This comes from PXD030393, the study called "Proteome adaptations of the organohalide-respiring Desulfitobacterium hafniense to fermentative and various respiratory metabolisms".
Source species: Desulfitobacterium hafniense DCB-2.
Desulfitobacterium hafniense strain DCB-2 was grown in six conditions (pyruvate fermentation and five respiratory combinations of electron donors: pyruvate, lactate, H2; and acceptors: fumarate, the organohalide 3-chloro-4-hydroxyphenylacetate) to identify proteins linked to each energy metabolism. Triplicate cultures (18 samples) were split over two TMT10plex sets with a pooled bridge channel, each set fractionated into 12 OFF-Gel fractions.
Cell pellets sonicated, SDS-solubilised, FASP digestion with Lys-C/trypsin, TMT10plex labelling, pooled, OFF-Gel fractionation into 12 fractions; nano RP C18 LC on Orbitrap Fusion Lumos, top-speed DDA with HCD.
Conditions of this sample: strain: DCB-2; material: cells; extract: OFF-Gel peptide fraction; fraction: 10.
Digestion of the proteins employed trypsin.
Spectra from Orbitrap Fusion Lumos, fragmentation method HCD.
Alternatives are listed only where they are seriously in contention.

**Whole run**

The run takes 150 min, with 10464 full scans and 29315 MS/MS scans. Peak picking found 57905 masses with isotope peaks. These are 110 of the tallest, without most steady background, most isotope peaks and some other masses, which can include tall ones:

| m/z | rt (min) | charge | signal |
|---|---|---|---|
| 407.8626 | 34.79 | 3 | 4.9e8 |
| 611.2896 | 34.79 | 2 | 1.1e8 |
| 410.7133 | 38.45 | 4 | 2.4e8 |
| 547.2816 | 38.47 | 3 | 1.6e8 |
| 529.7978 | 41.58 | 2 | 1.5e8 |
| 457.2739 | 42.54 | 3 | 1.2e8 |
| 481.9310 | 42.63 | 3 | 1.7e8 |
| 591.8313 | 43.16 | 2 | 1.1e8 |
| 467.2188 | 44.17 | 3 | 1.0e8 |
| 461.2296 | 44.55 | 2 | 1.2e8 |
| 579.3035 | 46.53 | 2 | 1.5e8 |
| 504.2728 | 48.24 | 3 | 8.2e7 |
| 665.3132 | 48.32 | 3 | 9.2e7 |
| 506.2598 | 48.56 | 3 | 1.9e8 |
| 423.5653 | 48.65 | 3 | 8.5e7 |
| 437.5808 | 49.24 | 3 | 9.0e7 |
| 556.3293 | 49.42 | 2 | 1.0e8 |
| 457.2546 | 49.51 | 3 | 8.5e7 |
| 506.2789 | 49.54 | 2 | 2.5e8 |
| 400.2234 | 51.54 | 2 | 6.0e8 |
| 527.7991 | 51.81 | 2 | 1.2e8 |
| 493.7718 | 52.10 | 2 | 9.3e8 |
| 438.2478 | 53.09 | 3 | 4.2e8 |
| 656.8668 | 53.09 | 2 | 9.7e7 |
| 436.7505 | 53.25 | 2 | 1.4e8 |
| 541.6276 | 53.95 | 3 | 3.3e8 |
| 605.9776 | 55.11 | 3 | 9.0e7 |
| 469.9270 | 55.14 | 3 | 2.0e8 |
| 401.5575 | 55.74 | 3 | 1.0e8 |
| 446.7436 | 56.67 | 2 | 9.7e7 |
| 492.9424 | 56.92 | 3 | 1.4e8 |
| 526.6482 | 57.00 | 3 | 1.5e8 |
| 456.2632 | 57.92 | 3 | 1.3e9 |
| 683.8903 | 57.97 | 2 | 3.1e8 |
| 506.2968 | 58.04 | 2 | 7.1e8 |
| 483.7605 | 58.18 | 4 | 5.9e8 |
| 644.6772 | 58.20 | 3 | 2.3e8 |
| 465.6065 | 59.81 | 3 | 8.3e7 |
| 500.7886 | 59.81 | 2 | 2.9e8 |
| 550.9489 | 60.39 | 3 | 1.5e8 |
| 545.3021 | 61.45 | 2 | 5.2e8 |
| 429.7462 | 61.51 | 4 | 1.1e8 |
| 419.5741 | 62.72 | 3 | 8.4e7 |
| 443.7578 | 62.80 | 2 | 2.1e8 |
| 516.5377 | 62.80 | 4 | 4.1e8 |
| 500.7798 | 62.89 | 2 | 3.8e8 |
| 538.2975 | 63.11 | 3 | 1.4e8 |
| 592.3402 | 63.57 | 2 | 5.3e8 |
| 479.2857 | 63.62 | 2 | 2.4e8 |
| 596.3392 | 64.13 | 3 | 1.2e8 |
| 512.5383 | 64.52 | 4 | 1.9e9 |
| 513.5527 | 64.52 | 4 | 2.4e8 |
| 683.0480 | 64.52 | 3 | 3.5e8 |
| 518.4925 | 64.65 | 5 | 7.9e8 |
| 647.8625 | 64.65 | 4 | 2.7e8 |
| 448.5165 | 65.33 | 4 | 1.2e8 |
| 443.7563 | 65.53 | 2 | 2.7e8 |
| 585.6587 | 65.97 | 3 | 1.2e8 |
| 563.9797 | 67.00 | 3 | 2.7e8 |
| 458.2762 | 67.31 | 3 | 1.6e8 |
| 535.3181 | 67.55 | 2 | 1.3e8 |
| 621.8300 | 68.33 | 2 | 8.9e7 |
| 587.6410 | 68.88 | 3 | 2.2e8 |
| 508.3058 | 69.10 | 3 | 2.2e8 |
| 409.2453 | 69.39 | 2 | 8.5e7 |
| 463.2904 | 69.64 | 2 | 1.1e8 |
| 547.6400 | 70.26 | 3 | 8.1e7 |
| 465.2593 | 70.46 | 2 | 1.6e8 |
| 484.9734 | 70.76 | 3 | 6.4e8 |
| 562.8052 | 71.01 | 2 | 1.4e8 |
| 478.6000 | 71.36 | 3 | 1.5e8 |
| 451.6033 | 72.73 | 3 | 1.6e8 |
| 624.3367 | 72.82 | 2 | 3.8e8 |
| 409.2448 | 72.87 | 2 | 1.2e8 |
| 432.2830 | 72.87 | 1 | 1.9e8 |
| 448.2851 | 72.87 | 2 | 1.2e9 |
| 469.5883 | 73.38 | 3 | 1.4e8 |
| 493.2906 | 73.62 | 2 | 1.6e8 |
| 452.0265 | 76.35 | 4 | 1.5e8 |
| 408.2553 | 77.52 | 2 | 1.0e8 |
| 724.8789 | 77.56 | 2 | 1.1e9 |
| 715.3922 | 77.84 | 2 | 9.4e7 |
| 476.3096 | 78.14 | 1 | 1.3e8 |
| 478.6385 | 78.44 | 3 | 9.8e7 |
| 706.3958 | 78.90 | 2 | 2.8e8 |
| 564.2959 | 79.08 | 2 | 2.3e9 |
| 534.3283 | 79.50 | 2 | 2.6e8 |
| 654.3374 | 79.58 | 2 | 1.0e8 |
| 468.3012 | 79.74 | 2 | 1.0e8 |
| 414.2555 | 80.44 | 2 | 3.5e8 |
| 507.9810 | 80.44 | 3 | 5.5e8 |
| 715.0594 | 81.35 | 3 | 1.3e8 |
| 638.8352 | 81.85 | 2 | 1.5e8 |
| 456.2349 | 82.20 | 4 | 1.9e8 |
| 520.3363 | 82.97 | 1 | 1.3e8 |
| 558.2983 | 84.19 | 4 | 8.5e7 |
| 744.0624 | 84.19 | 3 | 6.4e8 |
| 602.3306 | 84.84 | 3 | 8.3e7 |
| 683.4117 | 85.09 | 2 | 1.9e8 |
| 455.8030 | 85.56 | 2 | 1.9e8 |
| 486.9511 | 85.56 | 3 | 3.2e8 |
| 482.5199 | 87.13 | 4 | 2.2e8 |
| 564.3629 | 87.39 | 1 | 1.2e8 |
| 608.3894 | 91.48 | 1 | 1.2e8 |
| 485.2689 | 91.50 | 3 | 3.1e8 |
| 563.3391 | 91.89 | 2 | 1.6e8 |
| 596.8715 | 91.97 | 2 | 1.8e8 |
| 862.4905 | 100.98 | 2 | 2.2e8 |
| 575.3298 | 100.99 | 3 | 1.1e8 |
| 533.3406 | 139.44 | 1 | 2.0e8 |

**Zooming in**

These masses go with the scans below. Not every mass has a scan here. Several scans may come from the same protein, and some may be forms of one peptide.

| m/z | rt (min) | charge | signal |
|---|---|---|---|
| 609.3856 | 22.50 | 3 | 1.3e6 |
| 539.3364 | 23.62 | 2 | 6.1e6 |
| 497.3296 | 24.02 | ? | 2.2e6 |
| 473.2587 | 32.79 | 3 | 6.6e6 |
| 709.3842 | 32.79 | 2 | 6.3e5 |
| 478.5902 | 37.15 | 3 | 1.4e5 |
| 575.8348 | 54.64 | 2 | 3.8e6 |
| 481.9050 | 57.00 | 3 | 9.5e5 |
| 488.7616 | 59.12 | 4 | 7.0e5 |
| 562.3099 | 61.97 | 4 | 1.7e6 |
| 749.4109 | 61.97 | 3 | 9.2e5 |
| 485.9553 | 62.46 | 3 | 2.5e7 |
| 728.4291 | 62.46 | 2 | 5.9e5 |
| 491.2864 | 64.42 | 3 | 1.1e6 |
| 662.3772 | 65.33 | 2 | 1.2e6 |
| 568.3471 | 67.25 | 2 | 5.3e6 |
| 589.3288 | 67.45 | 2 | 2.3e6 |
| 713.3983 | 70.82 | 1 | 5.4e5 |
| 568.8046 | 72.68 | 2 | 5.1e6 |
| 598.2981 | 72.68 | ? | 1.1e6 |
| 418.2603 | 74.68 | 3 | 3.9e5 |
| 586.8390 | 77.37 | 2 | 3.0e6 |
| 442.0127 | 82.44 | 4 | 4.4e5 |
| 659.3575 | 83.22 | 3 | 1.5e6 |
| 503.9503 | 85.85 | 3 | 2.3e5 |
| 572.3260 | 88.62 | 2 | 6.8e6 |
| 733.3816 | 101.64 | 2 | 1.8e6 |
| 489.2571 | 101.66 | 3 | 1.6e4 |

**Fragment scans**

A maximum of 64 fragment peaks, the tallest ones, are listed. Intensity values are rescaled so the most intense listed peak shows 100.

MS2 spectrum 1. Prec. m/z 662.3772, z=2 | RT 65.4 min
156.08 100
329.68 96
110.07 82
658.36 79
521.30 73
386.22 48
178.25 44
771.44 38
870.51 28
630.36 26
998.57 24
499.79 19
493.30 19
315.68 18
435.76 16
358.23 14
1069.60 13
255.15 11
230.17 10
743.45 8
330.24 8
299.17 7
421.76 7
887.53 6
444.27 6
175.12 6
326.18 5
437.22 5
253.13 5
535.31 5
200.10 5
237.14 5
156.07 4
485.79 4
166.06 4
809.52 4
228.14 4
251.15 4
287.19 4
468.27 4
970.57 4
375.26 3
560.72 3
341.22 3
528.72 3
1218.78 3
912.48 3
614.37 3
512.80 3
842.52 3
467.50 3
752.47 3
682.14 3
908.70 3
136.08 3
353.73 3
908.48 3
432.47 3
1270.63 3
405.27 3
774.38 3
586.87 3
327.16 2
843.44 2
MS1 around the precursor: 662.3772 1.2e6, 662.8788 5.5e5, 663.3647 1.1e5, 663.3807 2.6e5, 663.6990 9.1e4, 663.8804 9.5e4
Likeliest peptide: [TMT6plex]-GAYHLVQAVH - 99%
Ion assignments: 156.08 [y1]; 110.07 [H immonium]; 658.36 [b4]; 521.30 [b3]; 386.22 [b5++]; 771.44 [b5]; 870.51 [b6]; 630.36 [a4]; 998.57 [b7]; 499.79 [b7++]; 493.30 [a3]; 435.76 [b6++]; 358.23 [b2]; 1069.60 [b8]; 255.15 [y2]; 230.17 [intact tag]; 743.45 [a5]; 330.24 [a2]; 299.17 [internal-VQA]; 326.18 [y3]; 437.22 [y4-NH3]; 535.31 [b8++]; 200.10 [internal-QA]; 237.14 [y2-H2O]; 228.14 [internal-VQ]; 251.15 [internal-HL]; 287.19 [b1]; 970.57 [a7]; 341.22 [internal-LVQ]; 842.52 [a6]; 136.08 [Y immonium]

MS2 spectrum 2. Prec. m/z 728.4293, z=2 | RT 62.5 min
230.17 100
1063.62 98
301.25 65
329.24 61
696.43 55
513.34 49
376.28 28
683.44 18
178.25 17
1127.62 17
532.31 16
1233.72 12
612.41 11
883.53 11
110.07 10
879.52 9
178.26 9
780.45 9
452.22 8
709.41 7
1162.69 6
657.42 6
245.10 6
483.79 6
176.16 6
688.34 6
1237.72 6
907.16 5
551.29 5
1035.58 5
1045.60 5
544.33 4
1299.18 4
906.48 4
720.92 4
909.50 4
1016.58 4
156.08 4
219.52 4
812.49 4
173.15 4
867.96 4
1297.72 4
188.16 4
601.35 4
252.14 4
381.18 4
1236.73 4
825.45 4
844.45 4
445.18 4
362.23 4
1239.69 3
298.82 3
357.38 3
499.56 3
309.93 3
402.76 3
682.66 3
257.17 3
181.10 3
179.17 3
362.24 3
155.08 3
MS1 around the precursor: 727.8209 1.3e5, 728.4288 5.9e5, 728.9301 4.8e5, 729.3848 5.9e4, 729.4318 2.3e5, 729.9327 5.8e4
Likeliest peptide: [TMT6plex]-VPM[Oxidation]AEAVHK[TMT6plex] - 99%
Ion assignments: 230.17 [intact tag]; 1063.62 [y8-CH4SO]; 301.25 [a1]; 329.24 [b1]; 696.43 [p-CH4SO++]; 513.34 [y2]; 376.28 [y1]; 683.44 [y4]; 1127.62 [y8]; 612.41 [y3]; 883.53 [y6]; 110.07 [H immonium]; 879.52 [b7-CH4SO]; 780.45 [b6-CH4SO]; 709.41 [b5-CH4SO]; 1016.58 [b8-CH4SO]; 812.49 [y5]; 844.45 [b6]; 445.18 [internal-PM[Oxidation]AE]

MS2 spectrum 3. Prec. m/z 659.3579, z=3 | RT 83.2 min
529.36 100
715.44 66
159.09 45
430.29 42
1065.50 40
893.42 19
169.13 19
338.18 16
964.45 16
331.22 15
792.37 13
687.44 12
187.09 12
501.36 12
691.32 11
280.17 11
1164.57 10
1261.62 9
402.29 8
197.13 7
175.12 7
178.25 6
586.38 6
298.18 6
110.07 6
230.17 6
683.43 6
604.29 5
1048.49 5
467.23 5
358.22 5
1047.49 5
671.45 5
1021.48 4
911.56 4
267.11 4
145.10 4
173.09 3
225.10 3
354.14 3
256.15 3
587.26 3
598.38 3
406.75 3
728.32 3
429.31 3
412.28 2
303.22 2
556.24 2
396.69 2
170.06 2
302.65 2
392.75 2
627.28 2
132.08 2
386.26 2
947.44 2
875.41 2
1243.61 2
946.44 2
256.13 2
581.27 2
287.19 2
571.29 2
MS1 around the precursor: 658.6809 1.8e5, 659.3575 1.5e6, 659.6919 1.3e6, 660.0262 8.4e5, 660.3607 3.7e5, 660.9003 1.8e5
Likeliest peptide: [TMT6plex]-TVVWPVTATTSHEYR - 99%
Ion assignments: 529.36 [b3]; 715.44 [b4]; 159.09 [W immonium]; 430.29 [b2]; 1065.50 [y9]; 893.42 [y7]; 169.13 [internal-PV-CO]; 338.18 [y2]; 964.45 [y8]; 331.22 [b1]; 792.37 [y6]; 687.44 [a4]; 501.36 [a3]; 691.32 [y5]; 280.17 [internal-PVT-H2O]; 1164.57 [y10]; 1261.62 [y11]; 402.29 [a2]; 197.13 [internal-PV]; 175.12 [y1]; 298.18 [internal-PVT]; 110.07 [H immonium]; 230.17 [intact tag]; 604.29 [y4]; 1048.49 [y9-H2O M+1]; 467.23 [y3]; 1047.49 [y9-H2O]; 911.56 [b6]; 267.11 [internal-HE]; 145.10 [internal-TA-CO]; 173.09 [internal-TA]; 225.10 [internal-SH]; 354.14 [internal-SHE]; 587.26 [y4-NH3]; 412.28 [b2-H2O]; 303.22 [a1]; 396.69 [y6++]; 302.65 [y4++]; 875.41 [y7-H2O]; 1243.61 [y11-H2O]; 946.44 [y8-H2O]

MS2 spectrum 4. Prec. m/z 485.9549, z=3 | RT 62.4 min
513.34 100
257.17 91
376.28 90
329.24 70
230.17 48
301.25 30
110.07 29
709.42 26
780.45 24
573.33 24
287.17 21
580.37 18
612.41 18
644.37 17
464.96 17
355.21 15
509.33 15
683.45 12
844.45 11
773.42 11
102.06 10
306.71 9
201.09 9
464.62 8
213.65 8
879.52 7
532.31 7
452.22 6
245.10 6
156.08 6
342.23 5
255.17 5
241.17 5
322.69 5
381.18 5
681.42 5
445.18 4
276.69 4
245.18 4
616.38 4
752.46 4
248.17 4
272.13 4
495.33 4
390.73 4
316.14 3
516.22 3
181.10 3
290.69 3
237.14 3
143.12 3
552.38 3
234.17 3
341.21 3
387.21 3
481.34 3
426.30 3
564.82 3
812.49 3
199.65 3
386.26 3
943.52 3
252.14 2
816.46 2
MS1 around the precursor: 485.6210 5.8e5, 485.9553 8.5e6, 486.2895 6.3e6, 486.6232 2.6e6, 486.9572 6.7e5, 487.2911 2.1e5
Same neutral mass as scan 2, in a different charge state and at about the same time. Shared peaks include scan 2's b1, b6, y1, y2, y3, y4 and y5.
Likeliest peptide: [TMT6plex]-VPM[Oxidation]AEAVHK[TMT6plex] - 99%
Ion assignments: 513.34 [y2]; 257.17 [y2++]; 376.28 [y1]; 329.24 [b1]; 230.17 [intact tag]; 301.25 [a1]; 110.07 [H immonium]; 709.42 [b5-CH4SO]; 780.45 [b6-CH4SO]; 573.33 [b3]; 580.37 [b4-CH4SO]; 612.41 [y3]; 644.37 [b4]; 509.33 [b3-CH4SO]; 683.45 [y4]; 844.45 [b6]; 773.42 [b5]; 102.06 [E immonium]; 306.71 [y3++]; 201.09 [internal-AE]; 464.62 [p-CH4SO+++]; 879.52 [b7-CH4SO]; 245.10 [internal-PM[Oxidation]]; 342.23 [y4++]; 445.18 [internal-PM[Oxidation]AE]; 616.38 [a4]; 272.13 [internal-AEA]; 495.33 [y2-H2O]; 316.14 [internal-PM[Oxidation]A]; 516.22 [internal-PM[Oxidation]AEA]; 237.14 [internal-VH]; 426.30 [b2]; 812.49 [y5]; 943.52 [b7]; 816.46 [a6]

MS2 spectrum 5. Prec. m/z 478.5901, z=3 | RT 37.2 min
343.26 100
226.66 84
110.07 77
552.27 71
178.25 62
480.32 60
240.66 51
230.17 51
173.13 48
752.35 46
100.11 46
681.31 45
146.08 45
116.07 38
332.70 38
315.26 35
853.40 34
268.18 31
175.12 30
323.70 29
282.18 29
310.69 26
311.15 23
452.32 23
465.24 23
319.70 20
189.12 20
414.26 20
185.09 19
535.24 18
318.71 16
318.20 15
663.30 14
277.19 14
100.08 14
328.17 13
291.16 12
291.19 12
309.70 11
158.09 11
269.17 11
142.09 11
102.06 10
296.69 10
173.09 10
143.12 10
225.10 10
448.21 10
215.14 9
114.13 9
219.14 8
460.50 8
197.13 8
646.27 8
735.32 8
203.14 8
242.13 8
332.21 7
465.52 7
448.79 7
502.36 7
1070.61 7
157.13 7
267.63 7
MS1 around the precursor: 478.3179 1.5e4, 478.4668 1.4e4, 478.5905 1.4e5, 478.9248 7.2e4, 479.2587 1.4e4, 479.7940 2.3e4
Likeliest peptide: [TMT6plex]-LHTTAESHH[Oxidation]R - 75%
Ion assignments: 343.26 [b1]; 110.07 [H immonium]; 552.27 [y4]; 480.32 [b2]; 240.66 [b2++]; 230.17 [intact tag]; 752.35 [y6]; 681.31 [y5]; 332.70 [b4-H2O++]; 315.26 [a1]; 853.40 [y7]; 175.12 [y1]; 282.18 [b3-H2O++]; 311.15 [y2-NH3]; 452.32 [a2]; 465.24 [y3]; 535.24 [y4-NH3]; 663.30 [y5-H2O]; 328.17 [y2]; 291.19 [b3++]; 158.09 [y1-NH3]; 102.06 [E immonium]; 173.09 [internal-TA]; 225.10 [internal-SH]; 448.21 [y3-NH3]; 735.32 [y6-NH3]; 267.63 [y4-H2O++]

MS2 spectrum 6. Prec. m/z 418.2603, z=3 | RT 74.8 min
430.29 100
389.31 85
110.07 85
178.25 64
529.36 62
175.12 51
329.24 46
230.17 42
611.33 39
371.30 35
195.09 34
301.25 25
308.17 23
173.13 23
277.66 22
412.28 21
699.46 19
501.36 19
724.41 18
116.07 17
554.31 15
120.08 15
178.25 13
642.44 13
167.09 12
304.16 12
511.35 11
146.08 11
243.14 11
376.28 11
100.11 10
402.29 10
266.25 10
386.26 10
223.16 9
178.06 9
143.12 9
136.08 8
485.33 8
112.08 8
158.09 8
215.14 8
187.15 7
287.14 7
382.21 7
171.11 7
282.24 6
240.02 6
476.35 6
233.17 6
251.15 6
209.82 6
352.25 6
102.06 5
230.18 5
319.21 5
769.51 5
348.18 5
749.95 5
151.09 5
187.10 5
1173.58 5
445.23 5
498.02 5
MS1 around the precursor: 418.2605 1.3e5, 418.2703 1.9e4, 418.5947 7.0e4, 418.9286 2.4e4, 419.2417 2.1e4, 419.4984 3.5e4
Likeliest peptide: [TMT6plex]-VTVLGHLQ[Deamidated]R - 99%
Ion assignments: 430.29 [b2]; 110.07 [H immonium]; 529.36 [b3]; 175.12 [y1]; 329.24 [b1]; 230.17 [intact tag]; 611.33 [y5]; 195.09 [internal-GH]; 301.25 [a1]; 308.17 [internal-LGH]; 277.66 [y4++]; 412.28 [b2-H2O]; 699.46 [b5]; 501.36 [a3]; 724.41 [y6]; 554.31 [y4]; 642.44 [b4]; 167.09 [internal-GH-CO]; 304.16 [y2]; 511.35 [b3-H2O]; 243.14 [internal-LQ[Deamidated]]; 402.29 [a2]; 223.16 [internal-HL-CO]; 143.12 [internal-LG-CO]; 158.09 [y1-NH3]; 215.14 [internal-LQ[Deamidated]-CO]; 287.14 [y2-NH3]; 171.11 [internal-LG]; 251.15 [internal-HL]

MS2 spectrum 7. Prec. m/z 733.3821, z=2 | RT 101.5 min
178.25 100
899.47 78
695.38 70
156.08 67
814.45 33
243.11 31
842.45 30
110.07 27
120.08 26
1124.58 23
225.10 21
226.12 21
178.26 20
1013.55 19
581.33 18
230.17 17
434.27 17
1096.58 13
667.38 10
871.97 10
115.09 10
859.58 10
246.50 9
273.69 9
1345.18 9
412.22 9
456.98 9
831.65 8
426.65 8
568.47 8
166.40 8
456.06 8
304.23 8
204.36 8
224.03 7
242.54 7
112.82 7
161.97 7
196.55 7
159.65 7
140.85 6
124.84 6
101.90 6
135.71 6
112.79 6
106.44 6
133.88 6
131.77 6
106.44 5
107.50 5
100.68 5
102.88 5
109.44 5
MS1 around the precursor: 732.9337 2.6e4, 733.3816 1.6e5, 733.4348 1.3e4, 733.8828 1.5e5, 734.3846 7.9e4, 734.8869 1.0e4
Likeliest peptide: [TMT6plex]-GFFNFGPQVSH - 99%
Ion assignments: 899.47 [b6]; 695.38 [b4]; 156.08 [y1]; 814.45 [a5]; 243.11 [y2]; 842.45 [b5]; 110.07 [H immonium]; 120.08 [F immonium]; 1124.58 [b8]; 225.10 [y2-H2O]; 226.12 [internal-PQ]; 581.33 [b3]; 230.17 [intact tag]; 434.27 [b2]; 1096.58 [a8]; 667.38 [a4]; 412.22 [internal-PQVS]

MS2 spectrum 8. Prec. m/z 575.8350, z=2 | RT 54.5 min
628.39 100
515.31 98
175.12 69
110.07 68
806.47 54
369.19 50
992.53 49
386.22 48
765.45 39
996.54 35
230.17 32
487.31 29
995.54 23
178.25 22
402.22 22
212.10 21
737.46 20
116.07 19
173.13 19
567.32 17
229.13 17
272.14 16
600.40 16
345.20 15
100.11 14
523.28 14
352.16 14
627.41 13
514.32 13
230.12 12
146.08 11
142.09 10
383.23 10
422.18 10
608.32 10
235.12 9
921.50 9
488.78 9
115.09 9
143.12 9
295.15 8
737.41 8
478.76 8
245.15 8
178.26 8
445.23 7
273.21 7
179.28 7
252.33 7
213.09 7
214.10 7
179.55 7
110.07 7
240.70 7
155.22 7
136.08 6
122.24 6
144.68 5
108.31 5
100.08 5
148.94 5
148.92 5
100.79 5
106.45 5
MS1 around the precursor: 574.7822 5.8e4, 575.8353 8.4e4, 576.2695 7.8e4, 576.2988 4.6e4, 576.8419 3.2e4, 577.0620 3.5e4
Likeliest peptide: [TMT6plex]-N[Deamidated]GLIHPNR - 99%
Ion assignments: 628.39 [b4]; 515.31 [b3]; 175.12 [y1]; 110.07 [H immonium]; 806.47 [y7]; 369.19 [y3-NH3]; 386.22 [y3]; 765.45 [b5]; 230.17 [intact tag]; 487.31 [a3]; 402.22 [b2]; 212.10 [internal-PN]; 737.46 [a5]; 567.32 [p-NH3++]; 272.14 [y2-NH3]; 600.40 [a4]; 345.20 [b1]; 523.28 [y4]; 383.23 [b5++]; 235.12 [internal-HP]; 488.78 [b7++]

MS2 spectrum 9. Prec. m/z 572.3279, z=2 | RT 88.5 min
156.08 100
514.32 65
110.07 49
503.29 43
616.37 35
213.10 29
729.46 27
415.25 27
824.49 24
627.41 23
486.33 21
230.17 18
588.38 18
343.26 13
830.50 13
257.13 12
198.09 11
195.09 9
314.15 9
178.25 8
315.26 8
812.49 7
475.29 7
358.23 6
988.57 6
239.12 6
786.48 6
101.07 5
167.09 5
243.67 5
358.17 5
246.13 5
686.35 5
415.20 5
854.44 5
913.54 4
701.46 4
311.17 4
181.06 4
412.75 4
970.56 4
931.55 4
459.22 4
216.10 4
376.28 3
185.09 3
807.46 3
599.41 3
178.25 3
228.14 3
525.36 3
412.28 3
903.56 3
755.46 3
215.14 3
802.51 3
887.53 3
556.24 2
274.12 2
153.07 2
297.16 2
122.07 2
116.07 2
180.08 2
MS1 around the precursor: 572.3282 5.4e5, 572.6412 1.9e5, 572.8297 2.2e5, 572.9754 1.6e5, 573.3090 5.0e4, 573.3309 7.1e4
Likeliest peptide: [TMT6plex]-LC[Carbamidomethyl]ILTTGH - 99%
Ion assignments: 156.08 [y1]; 110.07 [H immonium]; 503.29 [b2]; 616.37 [b3]; 213.10 [y2]; 729.46 [b4]; 230.17 [intact tag]; 588.38 [a3]; 343.26 [b1]; 830.50 [b5]; 195.09 [y2-H2O]; 314.15 [y3]; 315.26 [a1]; 812.49 [b5-H2O]; 475.29 [a2]; 988.57 [b7]; 246.13 [internal-C[Carbamidomethyl]I-CO]; 415.20 [y4]; 913.54 [b6-H2O]; 701.46 [a4]; 970.56 [b7-H2O]; 931.55 [b6]; 903.56 [a6]; 215.14 [internal-LT]; 802.51 [a5]; 274.12 [internal-C[Carbamidomethyl]I]

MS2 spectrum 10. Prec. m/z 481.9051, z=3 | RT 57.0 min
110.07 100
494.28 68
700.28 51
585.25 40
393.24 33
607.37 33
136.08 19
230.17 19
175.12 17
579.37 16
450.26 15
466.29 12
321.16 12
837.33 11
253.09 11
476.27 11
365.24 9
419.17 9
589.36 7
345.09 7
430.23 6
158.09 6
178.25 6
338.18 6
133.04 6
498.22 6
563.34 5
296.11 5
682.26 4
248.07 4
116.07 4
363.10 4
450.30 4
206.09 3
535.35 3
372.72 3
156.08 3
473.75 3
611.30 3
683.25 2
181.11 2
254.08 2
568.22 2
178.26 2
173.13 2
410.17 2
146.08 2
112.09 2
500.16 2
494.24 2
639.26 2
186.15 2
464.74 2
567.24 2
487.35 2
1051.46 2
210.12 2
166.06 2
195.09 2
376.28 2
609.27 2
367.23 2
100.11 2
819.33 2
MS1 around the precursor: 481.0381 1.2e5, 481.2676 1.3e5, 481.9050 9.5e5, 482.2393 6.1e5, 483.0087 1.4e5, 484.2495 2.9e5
Likeliest peptide: [TMT6plex]-YTLHDSC[Carbamidomethyl]YR - 99%
Ion assignments: 110.07 [H immonium]; 494.28 [b2]; 700.28 [y5]; 585.25 [y4]; 393.24 [b1]; 607.37 [b3]; 136.08 [Y immonium]; 230.17 [intact tag]; 175.12 [y1]; 579.37 [a3]; 466.29 [a2]; 321.16 [y2-NH3]; 837.33 [y6]; 253.09 [internal-HD]; 476.27 [b2-H2O]; 365.24 [a1]; 419.17 [y6++]; 589.36 [b3-H2O]; 345.09 [internal-DSC[Carbamidomethyl]-H2O]; 430.23 [b5++]; 158.09 [y1-NH3]; 338.18 [y2]; 133.04 [C(cam) immonium]; 498.22 [y3]; 682.26 [y5-H2O]; 248.07 [internal-SC[Carbamidomethyl]]; 363.10 [internal-DSC[Carbamidomethyl]]; 372.72 [b4++]; 473.75 [b6++]; 683.25 [y5-NH3]; 568.22 [y4-NH3]; 410.17 [y6-H2O++]; 112.09 [R-NH3 immonium]; 500.16 [internal-HDSC[Carbamidomethyl]]; 464.74 [b6-H2O++]; 567.24 [y4-H2O]; 1051.46 [y8]; 819.33 [y6-H2O]

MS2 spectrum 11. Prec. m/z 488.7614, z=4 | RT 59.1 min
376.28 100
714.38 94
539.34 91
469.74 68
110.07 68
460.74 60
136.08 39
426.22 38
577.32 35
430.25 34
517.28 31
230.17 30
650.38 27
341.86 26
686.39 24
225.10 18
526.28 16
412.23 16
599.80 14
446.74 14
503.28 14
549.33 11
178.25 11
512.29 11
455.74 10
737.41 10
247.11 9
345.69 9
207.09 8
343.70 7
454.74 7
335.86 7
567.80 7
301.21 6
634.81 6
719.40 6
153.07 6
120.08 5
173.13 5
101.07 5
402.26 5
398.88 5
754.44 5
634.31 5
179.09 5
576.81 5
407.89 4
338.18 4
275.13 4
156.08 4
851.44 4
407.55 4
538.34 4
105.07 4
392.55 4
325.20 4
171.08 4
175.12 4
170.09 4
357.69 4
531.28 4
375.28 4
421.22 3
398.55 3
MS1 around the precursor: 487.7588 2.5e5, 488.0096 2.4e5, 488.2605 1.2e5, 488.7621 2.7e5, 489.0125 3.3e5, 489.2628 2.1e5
Likeliest peptide: [TMT6plex]-AEFHHSIM[Oxidation]SQYK[TMT6plex] - 99%
Ion assignments: 376.28 [y1]; 714.38 [b4]; 539.34 [y2]; 469.74 [b6++]; 110.07 [H immonium]; 460.74 [b6-H2O++]; 136.08 [Y immonium]; 426.22 [b5++]; 577.32 [b3]; 430.25 [b2]; 517.28 [b7-H2O++]; 230.17 [intact tag]; 650.38 [y3-NH3]; 686.39 [a4]; 225.10 [internal-HS]; 526.28 [b7++]; 599.80 [b8++]; 549.33 [a3]; 737.41 [y4-NH3]; 207.09 [internal-HS-H2O]; 301.21 [b1]; 634.81 [b9-H2O++ M+1]; 120.08 [F immonium]; 101.07 [Q immonium]; 402.26 [a2]; 754.44 [y4]; 634.31 [b9-H2O++]; 338.18 [internal-HSI]; 275.13 [internal-HH]; 851.44 [b5]; 357.69 [b4++]

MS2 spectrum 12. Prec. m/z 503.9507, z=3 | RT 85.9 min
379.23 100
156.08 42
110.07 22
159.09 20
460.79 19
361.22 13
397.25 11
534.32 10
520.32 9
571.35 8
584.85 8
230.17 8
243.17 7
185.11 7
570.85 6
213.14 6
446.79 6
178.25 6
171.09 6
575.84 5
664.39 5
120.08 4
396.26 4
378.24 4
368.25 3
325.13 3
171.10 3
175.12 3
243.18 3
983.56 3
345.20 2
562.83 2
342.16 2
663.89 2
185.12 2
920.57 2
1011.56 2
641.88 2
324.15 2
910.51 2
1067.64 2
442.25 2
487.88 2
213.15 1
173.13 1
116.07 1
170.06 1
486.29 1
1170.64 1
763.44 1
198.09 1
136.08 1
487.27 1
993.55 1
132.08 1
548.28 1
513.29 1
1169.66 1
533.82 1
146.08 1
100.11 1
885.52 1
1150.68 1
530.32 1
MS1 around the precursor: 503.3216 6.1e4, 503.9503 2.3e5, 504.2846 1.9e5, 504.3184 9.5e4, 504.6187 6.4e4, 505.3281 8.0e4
Likeliest peptide: [TMT6plex]-FK[TMT6plex]GEFTWH - 98%
Ion assignments: 156.08 [y1]; 110.07 [H immonium]; 159.09 [W immonium]; 460.79 [b4++]; 534.32 [b5++]; 584.85 [b6++]; 230.17 [intact tag]; 575.84 [b6-H2O++]; 120.08 [F immonium]; 342.16 [y2]; 920.57 [b4]; 324.15 [y2-H2O]; 1067.64 [b5]; 1150.68 [b6-H2O]

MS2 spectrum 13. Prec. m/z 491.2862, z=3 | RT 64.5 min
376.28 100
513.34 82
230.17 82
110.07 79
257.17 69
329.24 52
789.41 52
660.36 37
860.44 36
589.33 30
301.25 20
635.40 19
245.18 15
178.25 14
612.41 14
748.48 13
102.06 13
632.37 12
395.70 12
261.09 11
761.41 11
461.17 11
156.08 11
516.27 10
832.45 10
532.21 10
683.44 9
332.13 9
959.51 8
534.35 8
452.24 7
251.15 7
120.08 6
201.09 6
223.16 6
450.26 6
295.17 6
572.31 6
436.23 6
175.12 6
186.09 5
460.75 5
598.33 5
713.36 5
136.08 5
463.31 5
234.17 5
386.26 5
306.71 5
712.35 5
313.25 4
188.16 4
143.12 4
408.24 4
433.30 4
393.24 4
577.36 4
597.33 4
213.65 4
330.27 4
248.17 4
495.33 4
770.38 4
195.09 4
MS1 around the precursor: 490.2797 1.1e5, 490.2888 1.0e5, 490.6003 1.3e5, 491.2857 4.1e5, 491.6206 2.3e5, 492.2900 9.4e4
Compared with scan 2, the neutral mass is about 15.99 Da heavier. Shared peaks include that scan's b1, y1, y2, y3 and y4. Shifted by that mass: scan 2's b6 to 860.44.
Likeliest peptide: [TMT6plex]-VPM[Dioxidation]AEAVHK[TMT6plex] - 90%
Ion assignments: 376.28 [y1]; 513.34 [y2]; 230.17 [intact tag]; 110.07 [H immonium]; 257.17 [y2++]; 329.24 [b1]; 789.41 [b5]; 660.36 [b4]; 860.44 [b6]; 589.33 [b3]; 301.25 [a1]; 612.41 [y3]; 102.06 [E immonium]; 632.37 [a4]; 261.09 [internal-PM[Dioxidation]]; 761.41 [a5]; 461.17 [internal-PM[Dioxidation]AE]; 832.45 [a6]; 532.21 [internal-PM[Dioxidation]AEA]; 683.44 [y4]; 332.13 [internal-PM[Dioxidation]A]; 959.51 [b7]; 201.09 [internal-AE]; 572.31 [y8++]; 306.71 [y3++]; 495.33 [y2-H2O]

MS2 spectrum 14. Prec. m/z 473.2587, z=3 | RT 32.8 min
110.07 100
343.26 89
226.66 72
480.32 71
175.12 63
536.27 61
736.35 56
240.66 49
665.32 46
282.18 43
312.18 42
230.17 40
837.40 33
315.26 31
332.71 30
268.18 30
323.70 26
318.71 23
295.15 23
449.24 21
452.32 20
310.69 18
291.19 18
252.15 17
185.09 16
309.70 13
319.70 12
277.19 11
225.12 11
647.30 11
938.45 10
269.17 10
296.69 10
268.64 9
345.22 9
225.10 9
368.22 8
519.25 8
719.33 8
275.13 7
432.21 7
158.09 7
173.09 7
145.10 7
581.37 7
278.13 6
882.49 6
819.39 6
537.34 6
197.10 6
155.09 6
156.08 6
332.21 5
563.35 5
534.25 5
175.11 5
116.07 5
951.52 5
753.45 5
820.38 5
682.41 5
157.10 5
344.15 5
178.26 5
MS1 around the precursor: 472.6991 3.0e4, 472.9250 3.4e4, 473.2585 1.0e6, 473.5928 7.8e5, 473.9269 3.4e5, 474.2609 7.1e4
Likeliest peptide: [TMT6plex]-LHTTAESHHR - 99%
Ion assignments: 110.07 [H immonium]; 343.26 [b1]; 480.32 [b2]; 175.12 [y1]; 536.27 [y4]; 736.35 [y6]; 240.66 [b2++]; 665.32 [y5]; 282.18 [b3-H2O++]; 312.18 [y2]; 230.17 [intact tag]; 837.40 [y7]; 315.26 [a1]; 332.71 [b4-H2O++]; 295.15 [y2-NH3]; 449.24 [y3]; 452.32 [a2]; 291.19 [b3++]; 225.12 [y3++]; 647.30 [y5-H2O]; 938.45 [y8]; 268.64 [y4++]; 225.10 [internal-SH]; 368.22 [b5-H2O++]; 519.25 [y4-NH3]; 719.33 [y6-NH3]; 275.13 [internal-HH]; 432.21 [y3-NH3]; 158.09 [y1-NH3]; 173.09 [internal-TA]; 145.10 [internal-TA-CO]; 581.37 [b3]; 882.49 [b6]; 819.39 [y7-H2O]; 197.10 [internal-SH-CO]; 563.35 [b3-H2O]; 951.52 [b7-H2O]; 753.45 [b5]; 820.38 [y7-NH3]; 682.41 [b4]

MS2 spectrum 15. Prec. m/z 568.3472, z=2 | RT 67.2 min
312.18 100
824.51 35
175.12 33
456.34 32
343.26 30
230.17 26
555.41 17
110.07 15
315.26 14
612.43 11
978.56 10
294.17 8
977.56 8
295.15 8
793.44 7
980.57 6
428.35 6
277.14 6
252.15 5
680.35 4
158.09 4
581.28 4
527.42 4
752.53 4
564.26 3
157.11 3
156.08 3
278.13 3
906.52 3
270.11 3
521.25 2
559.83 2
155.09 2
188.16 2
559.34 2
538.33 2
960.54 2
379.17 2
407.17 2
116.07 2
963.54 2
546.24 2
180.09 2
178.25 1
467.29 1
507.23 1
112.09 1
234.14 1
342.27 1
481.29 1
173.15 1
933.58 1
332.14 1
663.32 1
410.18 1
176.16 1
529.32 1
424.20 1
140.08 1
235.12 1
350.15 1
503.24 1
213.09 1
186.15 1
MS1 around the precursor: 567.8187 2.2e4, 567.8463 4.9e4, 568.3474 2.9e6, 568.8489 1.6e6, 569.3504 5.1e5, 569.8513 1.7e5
Likeliest peptide: [TMT6plex]-LLVGPDHR - 99%
Ion assignments: 312.18 [y2]; 824.51 [b6]; 175.12 [y1]; 456.34 [b2]; 343.26 [b1]; 230.17 [intact tag]; 555.41 [b3]; 110.07 [H immonium]; 315.26 [a1]; 612.43 [b4]; 294.17 [y2-H2O]; 295.15 [y2-NH3]; 793.44 [y7]; 428.35 [a2]; 680.35 [y6]; 158.09 [y1-NH3]; 581.28 [y5]; 527.42 [a3]; 564.26 [y5-NH3]; 157.11 [y1-H2O]; 270.11 [internal-GPD]; 559.83 [p-NH3++]; 559.34 [p-H2O++]; 407.17 [internal-GPDH]; 507.23 [y4-NH3]; 112.09 [R-NH3 immonium]; 481.29 [b7++]; 663.32 [y6-NH3]; 410.18 [y3-NH3]; 350.15 [internal-PDH]; 213.09 [internal-PD]

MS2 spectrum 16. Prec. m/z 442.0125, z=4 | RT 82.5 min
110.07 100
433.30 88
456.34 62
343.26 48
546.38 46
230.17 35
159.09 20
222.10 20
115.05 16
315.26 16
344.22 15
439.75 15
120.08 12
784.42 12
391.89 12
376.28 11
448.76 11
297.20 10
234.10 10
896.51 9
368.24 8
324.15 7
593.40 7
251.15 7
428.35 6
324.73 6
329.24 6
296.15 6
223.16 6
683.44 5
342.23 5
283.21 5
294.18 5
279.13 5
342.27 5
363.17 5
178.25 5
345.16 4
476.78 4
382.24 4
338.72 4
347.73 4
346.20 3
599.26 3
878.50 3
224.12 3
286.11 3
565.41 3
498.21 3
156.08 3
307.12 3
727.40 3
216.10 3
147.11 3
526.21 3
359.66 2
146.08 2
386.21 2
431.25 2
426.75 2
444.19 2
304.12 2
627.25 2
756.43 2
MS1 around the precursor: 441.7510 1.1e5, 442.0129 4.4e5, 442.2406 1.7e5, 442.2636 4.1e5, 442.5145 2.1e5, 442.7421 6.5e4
Likeliest peptide: [TMT6plex]-ILHTSDWHLGK[TMT6plex] - 99%
Ion assignments: 110.07 [H immonium]; 433.30 [y2]; 456.34 [b2]; 343.26 [b1]; 546.38 [y3]; 230.17 [intact tag]; 159.09 [W immonium]; 315.26 [a1]; 439.75 [b6-H2O++]; 376.28 [y1]; 448.76 [b6++]; 297.20 [b3++]; 896.51 [b6]; 324.15 [internal-WH]; 593.40 [b3]; 251.15 [internal-LH]; 428.35 [a2]; 296.15 [internal-WH-CO]; 223.16 [internal-LH-CO]; 683.44 [y4]; 342.23 [y4++]; 382.24 [b5-H2O++]; 338.72 [b4-H2O++]; 347.73 [b4++]; 878.50 [b6-H2O]; 286.11 [internal-TSD-H2O]; 565.41 [a3]; 526.21 [internal-SDWH]; 426.75 [y5-NH3++]; 304.12 [internal-TSD]

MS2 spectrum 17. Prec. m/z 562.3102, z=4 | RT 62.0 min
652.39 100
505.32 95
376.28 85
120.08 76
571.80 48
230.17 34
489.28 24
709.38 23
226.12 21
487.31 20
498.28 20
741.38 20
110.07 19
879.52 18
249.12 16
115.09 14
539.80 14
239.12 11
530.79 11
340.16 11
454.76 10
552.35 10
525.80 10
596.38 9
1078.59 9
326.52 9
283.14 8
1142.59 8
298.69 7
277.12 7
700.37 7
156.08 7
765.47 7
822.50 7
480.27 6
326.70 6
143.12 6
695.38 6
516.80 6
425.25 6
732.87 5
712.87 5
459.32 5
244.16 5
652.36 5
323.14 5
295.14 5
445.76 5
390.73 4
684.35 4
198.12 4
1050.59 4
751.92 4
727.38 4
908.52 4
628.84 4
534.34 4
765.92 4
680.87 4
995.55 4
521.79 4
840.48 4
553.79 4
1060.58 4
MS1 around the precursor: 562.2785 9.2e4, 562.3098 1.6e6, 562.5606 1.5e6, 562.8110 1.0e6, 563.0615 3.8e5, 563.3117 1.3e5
Likeliest peptide: HTK[TMT6plex]PSQSM[Oxidation]PQGGIFEK[TMT6plex] - 99%
Ion assignments: 652.39 [y3]; 505.32 [y2]; 376.28 [y1]; 120.08 [F immonium]; 571.80 [b8++]; 230.17 [intact tag]; 489.28 [b7-H2O++]; 226.12 [internal-PQ]; 487.31 [y2-H2O]; 498.28 [b7++]; 741.38 [b12++]; 110.07 [H immonium]; 879.52 [y6]; 249.12 [internal-FE-CO]; 239.12 [b2]; 340.16 [internal-PQGG]; 454.76 [b6++]; 596.38 [b3]; 1078.59 [b8-CH4SO]; 283.14 [internal-PQG]; 1142.59 [b8]; 298.69 [b3++]; 277.12 [internal-FE]; 765.47 [y4]; 822.50 [y5]; 326.70 [y3++]; 732.87 [b12-NH3++]; 712.87 [b11++]; 459.32 [internal-TK[TMT6plex]]; 244.16 [y2-H2O++]; 445.76 [b6-H2O++]; 390.73 [b5++]; 684.35 [b10++]; 198.12 [internal-PQ-CO]; 908.52 [b6]; 995.55 [b7]

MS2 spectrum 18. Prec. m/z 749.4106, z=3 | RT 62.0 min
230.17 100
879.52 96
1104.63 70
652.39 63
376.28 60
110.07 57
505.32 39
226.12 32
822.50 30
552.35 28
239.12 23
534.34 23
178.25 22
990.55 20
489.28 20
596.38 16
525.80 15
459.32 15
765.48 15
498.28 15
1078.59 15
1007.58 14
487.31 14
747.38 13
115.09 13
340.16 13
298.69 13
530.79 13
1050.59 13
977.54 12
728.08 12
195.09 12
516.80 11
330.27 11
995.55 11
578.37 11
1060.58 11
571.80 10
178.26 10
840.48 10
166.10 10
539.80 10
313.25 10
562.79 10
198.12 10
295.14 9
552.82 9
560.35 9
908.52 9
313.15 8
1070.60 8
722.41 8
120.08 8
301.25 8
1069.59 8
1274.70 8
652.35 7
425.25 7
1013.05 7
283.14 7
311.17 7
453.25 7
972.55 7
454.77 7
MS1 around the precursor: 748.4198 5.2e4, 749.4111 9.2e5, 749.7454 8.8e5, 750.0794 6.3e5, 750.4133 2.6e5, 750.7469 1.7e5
Same neutral mass as scan 17, at another charge and at about the same time. Recurring here: that scan's b7++, b8++, y1, y2, y3, y4, y5 and y6.
Likeliest peptide: HTK[TMT6plex]PSQSM[Oxidation]PQGGIFEK[TMT6plex] - 99%
Ion assignments: 230.17 [intact tag]; 879.52 [y6]; 1104.63 [y8]; 652.39 [y3]; 376.28 [y1]; 110.07 [H immonium]; 505.32 [y2]; 226.12 [internal-PQ]; 822.50 [y5]; 239.12 [b2]; 990.55 [y7-NH3]; 489.28 [b7-H2O++]; 596.38 [b3]; 459.32 [internal-TK[TMT6plex]]; 765.48 [y4]; 498.28 [b7++]; 1078.59 [b8-CH4SO]; 1007.58 [y7]; 487.31 [y2-H2O]; 340.16 [internal-PQGG]; 298.69 [b3++]; 977.54 [b7-H2O]; 728.08 [p-CH4SO+++]; 995.55 [b7]; 578.37 [b3-H2O]; 571.80 [b8++]; 562.79 [b8-H2O++]; 198.12 [internal-PQ-CO]; 295.14 [internal-PSQ-H2O]; 552.82 [y8++]; 908.52 [b6]; 313.15 [internal-PSQ]; 120.08 [F immonium]; 1274.70 [y10-CH4SO]; 283.14 [internal-PQG]; 453.25 [internal-PQGGI]; 454.77 [b6++]

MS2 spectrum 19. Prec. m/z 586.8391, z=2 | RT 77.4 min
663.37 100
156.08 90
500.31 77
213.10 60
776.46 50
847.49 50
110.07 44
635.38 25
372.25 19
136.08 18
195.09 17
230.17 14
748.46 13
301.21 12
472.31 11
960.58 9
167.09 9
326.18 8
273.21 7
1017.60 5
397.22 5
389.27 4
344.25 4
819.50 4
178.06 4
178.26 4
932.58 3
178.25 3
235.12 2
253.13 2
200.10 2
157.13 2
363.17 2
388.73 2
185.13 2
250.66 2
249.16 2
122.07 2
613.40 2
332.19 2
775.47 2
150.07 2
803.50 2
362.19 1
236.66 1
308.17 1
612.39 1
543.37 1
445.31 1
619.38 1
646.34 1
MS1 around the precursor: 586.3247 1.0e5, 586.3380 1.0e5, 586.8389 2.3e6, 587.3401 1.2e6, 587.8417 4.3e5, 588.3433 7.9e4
Likeliest peptide: [TMT6plex]-AAQYIALGH - 99%
Ion assignments: 663.37 [b4]; 156.08 [y1]; 500.31 [b3]; 213.10 [y2]; 776.46 [b5]; 847.49 [b6]; 110.07 [H immonium]; 635.38 [a4]; 372.25 [b2]; 136.08 [Y immonium]; 195.09 [y2-H2O]; 230.17 [intact tag]; 748.46 [a5]; 301.21 [b1]; 472.31 [a3]; 960.58 [b7]; 326.18 [y3]; 273.21 [a1]; 1017.60 [b8]; 397.22 [y4]; 344.25 [a2]; 819.50 [a6]; 932.58 [a7]; 200.10 [internal-AQ]; 157.13 [internal-IA-CO]; 363.17 [internal-AQY]; 185.13 [internal-IA]; 308.17 [y3-H2O]; 646.34 [b4-NH3]

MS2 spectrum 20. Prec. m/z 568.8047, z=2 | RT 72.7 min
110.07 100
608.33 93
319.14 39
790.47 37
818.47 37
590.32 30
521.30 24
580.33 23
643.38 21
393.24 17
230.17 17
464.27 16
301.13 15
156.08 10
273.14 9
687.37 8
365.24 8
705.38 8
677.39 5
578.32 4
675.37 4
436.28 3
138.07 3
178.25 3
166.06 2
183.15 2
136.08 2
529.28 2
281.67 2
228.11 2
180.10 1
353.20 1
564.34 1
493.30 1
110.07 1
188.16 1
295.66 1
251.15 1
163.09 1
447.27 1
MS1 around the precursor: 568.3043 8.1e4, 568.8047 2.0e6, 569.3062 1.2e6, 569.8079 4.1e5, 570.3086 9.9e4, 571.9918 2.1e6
Likeliest peptide: [TMT6plex]-YAGSPIHY - 99%
Ion assignments: 110.07 [H immonium]; 608.33 [b4]; 319.14 [y2]; 790.47 [a6]; 818.47 [b6]; 590.32 [b4-H2O]; 521.30 [b3]; 580.33 [a4]; 393.24 [b1]; 230.17 [intact tag]; 464.27 [b2]; 301.13 [y2-H2O]; 687.37 [b5-H2O]; 365.24 [a1]; 705.38 [b5]; 677.39 [a5]; 436.28 [a2]; 136.08 [Y immonium]; 529.28 [y4]; 493.30 [a3]; 251.15 [internal-IH]

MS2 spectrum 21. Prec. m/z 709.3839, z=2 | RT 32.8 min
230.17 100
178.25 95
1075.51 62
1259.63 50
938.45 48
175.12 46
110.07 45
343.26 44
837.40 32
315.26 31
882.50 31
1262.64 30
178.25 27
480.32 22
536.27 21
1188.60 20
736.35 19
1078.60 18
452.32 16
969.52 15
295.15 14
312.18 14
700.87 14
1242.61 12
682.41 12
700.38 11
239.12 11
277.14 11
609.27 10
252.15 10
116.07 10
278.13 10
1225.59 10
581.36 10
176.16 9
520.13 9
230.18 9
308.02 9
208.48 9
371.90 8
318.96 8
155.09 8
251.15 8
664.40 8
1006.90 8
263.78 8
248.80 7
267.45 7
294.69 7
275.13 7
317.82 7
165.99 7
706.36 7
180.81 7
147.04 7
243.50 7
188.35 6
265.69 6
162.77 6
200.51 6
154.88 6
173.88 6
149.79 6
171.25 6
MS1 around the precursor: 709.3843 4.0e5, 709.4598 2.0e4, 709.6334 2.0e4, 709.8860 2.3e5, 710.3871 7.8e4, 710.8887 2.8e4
The same neutral mass as scan 14, at another charge and at about the same time. The peaks in common include scan 14's b4, b6, y1, y2, y4, y6, y7 and y8.
Likeliest peptide: [TMT6plex]-LHTTAESHHR - 99%
Ion assignments: 230.17 [intact tag]; 1075.51 [y9]; 938.45 [y8]; 175.12 [y1]; 110.07 [H immonium]; 343.26 [b1]; 837.40 [y7]; 315.26 [a1]; 882.50 [b6]; 480.32 [b2]; 536.27 [y4]; 736.35 [y6]; 452.32 [a2]; 969.52 [b7]; 295.15 [y2-NH3]; 312.18 [y2]; 700.87 [p-NH3++]; 682.41 [b4]; 700.38 [p-H2O++]; 239.12 [internal-HT]; 581.36 [b3]; 664.40 [b4-H2O]; 275.13 [internal-HH]

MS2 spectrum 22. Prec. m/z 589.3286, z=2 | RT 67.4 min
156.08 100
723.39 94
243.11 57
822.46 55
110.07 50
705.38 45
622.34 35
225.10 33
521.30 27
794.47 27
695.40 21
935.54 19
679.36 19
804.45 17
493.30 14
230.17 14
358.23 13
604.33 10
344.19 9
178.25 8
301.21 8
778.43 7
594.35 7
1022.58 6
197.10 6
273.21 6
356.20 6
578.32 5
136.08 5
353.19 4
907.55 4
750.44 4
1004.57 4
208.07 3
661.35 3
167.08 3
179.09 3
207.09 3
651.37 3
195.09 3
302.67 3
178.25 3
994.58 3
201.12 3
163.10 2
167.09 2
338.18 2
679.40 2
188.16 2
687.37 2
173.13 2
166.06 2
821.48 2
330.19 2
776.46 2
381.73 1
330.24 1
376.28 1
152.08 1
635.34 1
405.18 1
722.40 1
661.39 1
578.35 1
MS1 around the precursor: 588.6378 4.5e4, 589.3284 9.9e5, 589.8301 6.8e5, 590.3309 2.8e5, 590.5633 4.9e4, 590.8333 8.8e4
Likeliest peptide: [TMT6plex]-AGYTTVISH - 99%
Ion assignments: 156.08 [y1]; 723.39 [b5]; 243.11 [y2]; 822.46 [b6]; 110.07 [H immonium]; 705.38 [b5-H2O]; 622.34 [b4]; 225.10 [y2-H2O]; 521.30 [b3]; 794.47 [a6]; 695.40 [a5]; 935.54 [b7]; 804.45 [b6-H2O]; 493.30 [a3]; 230.17 [intact tag]; 358.23 [b2]; 604.33 [b4-H2O]; 301.21 [b1]; 594.35 [a4]; 1022.58 [b8]; 273.21 [a1]; 356.20 [y3]; 136.08 [Y immonium]; 907.55 [a7]; 1004.57 [b8-H2O]; 994.58 [a8]; 201.12 [internal-TV]; 338.18 [y3-H2O]; 173.13 [internal-TV-CO]; 330.24 [a2]

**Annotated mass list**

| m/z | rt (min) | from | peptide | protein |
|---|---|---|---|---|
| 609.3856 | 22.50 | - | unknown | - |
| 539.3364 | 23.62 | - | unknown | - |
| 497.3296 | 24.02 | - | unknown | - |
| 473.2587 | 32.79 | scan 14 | [TMT6plex]-LHTTAESHHR | pfkA |
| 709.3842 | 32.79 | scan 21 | [TMT6plex]-LHTTAESHHR | pfkA |
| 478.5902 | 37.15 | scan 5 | [TMT6plex]-LHTTAESHH[Oxidation]R (uncertain) | pfkA, if the peptide is right |
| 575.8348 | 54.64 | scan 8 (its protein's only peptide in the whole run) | [TMT6plex]-N[Deamidated]GLIHPNR | Transcriptional regulator, MerR family (B8FUH0) (rests on one peptide) |
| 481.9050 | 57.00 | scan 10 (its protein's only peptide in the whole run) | [TMT6plex]-YTLHDSC[Carbamidomethyl]YR | Hydrogenase (NiFe) small subunit HydA (B8G2D9) (rests on one peptide) |
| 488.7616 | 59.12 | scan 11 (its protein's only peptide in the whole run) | [TMT6plex]-AEFHHSIM[Oxidation]SQYK[TMT6plex] | DSG1 of Homo sapiens, a contaminant (rests on one peptide) |
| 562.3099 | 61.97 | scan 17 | HTK[TMT6plex]PSQSM[Oxidation]PQGGIFEK[TMT6plex] | rplX |
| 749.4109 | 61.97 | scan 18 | HTK[TMT6plex]PSQSM[Oxidation]PQGGIFEK[TMT6plex] | rplX |
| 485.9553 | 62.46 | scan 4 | [TMT6plex]-VPM[Oxidation]AEAVHK[TMT6plex] | pfkA |
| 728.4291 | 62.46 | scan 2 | [TMT6plex]-VPM[Oxidation]AEAVHK[TMT6plex] | pfkA |
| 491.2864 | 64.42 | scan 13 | [TMT6plex]-VPM[Dioxidation]AEAVHK[TMT6plex] | pfkA |
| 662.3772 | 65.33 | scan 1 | [TMT6plex]-GAYHLVQAVH | Glycosyl transferase group 1 (B8FWJ9) |
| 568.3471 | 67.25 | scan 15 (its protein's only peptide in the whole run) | [TMT6plex]-LLVGPDHR | Transport system permease protein (B8G1L7) (rests on one peptide) |
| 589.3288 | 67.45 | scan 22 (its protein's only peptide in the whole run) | [TMT6plex]-AGYTTVISH | eno2 (rests on one peptide) |
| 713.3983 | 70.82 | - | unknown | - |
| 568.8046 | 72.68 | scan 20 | [TMT6plex]-YAGSPIHY | sbcD |
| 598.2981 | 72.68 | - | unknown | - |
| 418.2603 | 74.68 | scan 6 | [TMT6plex]-VTVLGHLQ[Deamidated]R | pfkA |
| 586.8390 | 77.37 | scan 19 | [TMT6plex]-AAQYIALGH | sbcD |
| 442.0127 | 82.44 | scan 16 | [TMT6plex]-ILHTSDWHLGK[TMT6plex] | sbcD |
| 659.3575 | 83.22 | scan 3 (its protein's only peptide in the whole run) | [TMT6plex]-TVVWPVTATTSHEYR | DUF2812 domain-containing protein (B8FPR1) (rests on one peptide) |
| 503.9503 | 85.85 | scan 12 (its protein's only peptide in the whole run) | [TMT6plex]-FK[TMT6plex]GEFTWH | Cupin 2 conserved barrel domain protein (B8FXS9) (rests on one peptide) |
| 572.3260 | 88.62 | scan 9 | [TMT6plex]-LC[Carbamidomethyl]ILTTGH | Glycosyl transferase group 1 (B8FWJ9) |
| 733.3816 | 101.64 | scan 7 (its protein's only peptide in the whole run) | [TMT6plex]-GFFNFGPQVSH | Probable butyrate:acetyl-CoA coenzyme A-transferase (B8FXG2) (rests on one peptide) |
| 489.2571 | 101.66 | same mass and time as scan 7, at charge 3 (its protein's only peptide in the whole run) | [TMT6plex]-GFFNFGPQVSH | Probable butyrate:acetyl-CoA coenzyme A-transferase (B8FXG2) (rests on one peptide) |

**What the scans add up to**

- Scans 1 and 9: 2 peptides of Glycosyl transferase group 1 (Dhaf_4496, B8FWJ9). These scans cover residues 3-10 and 199-208 of its 374 residues.
- Scans 2, 4, 6, 13, 14 and 21: 3 peptides of ATP-dependent 6-phosphofructokinase (pfkA, B8FUE2). These scans cover residues 178-187, 292-300 and 342-350 of its 373 residues. Scan 5 may belong here too.
- Scans 16, 19 and 20: 3 peptides of Nuclease SbcCD subunit D (sbcD, B8FW37). These scans cover residues 3-13, 228-236 and 252-259 of its 409 residues.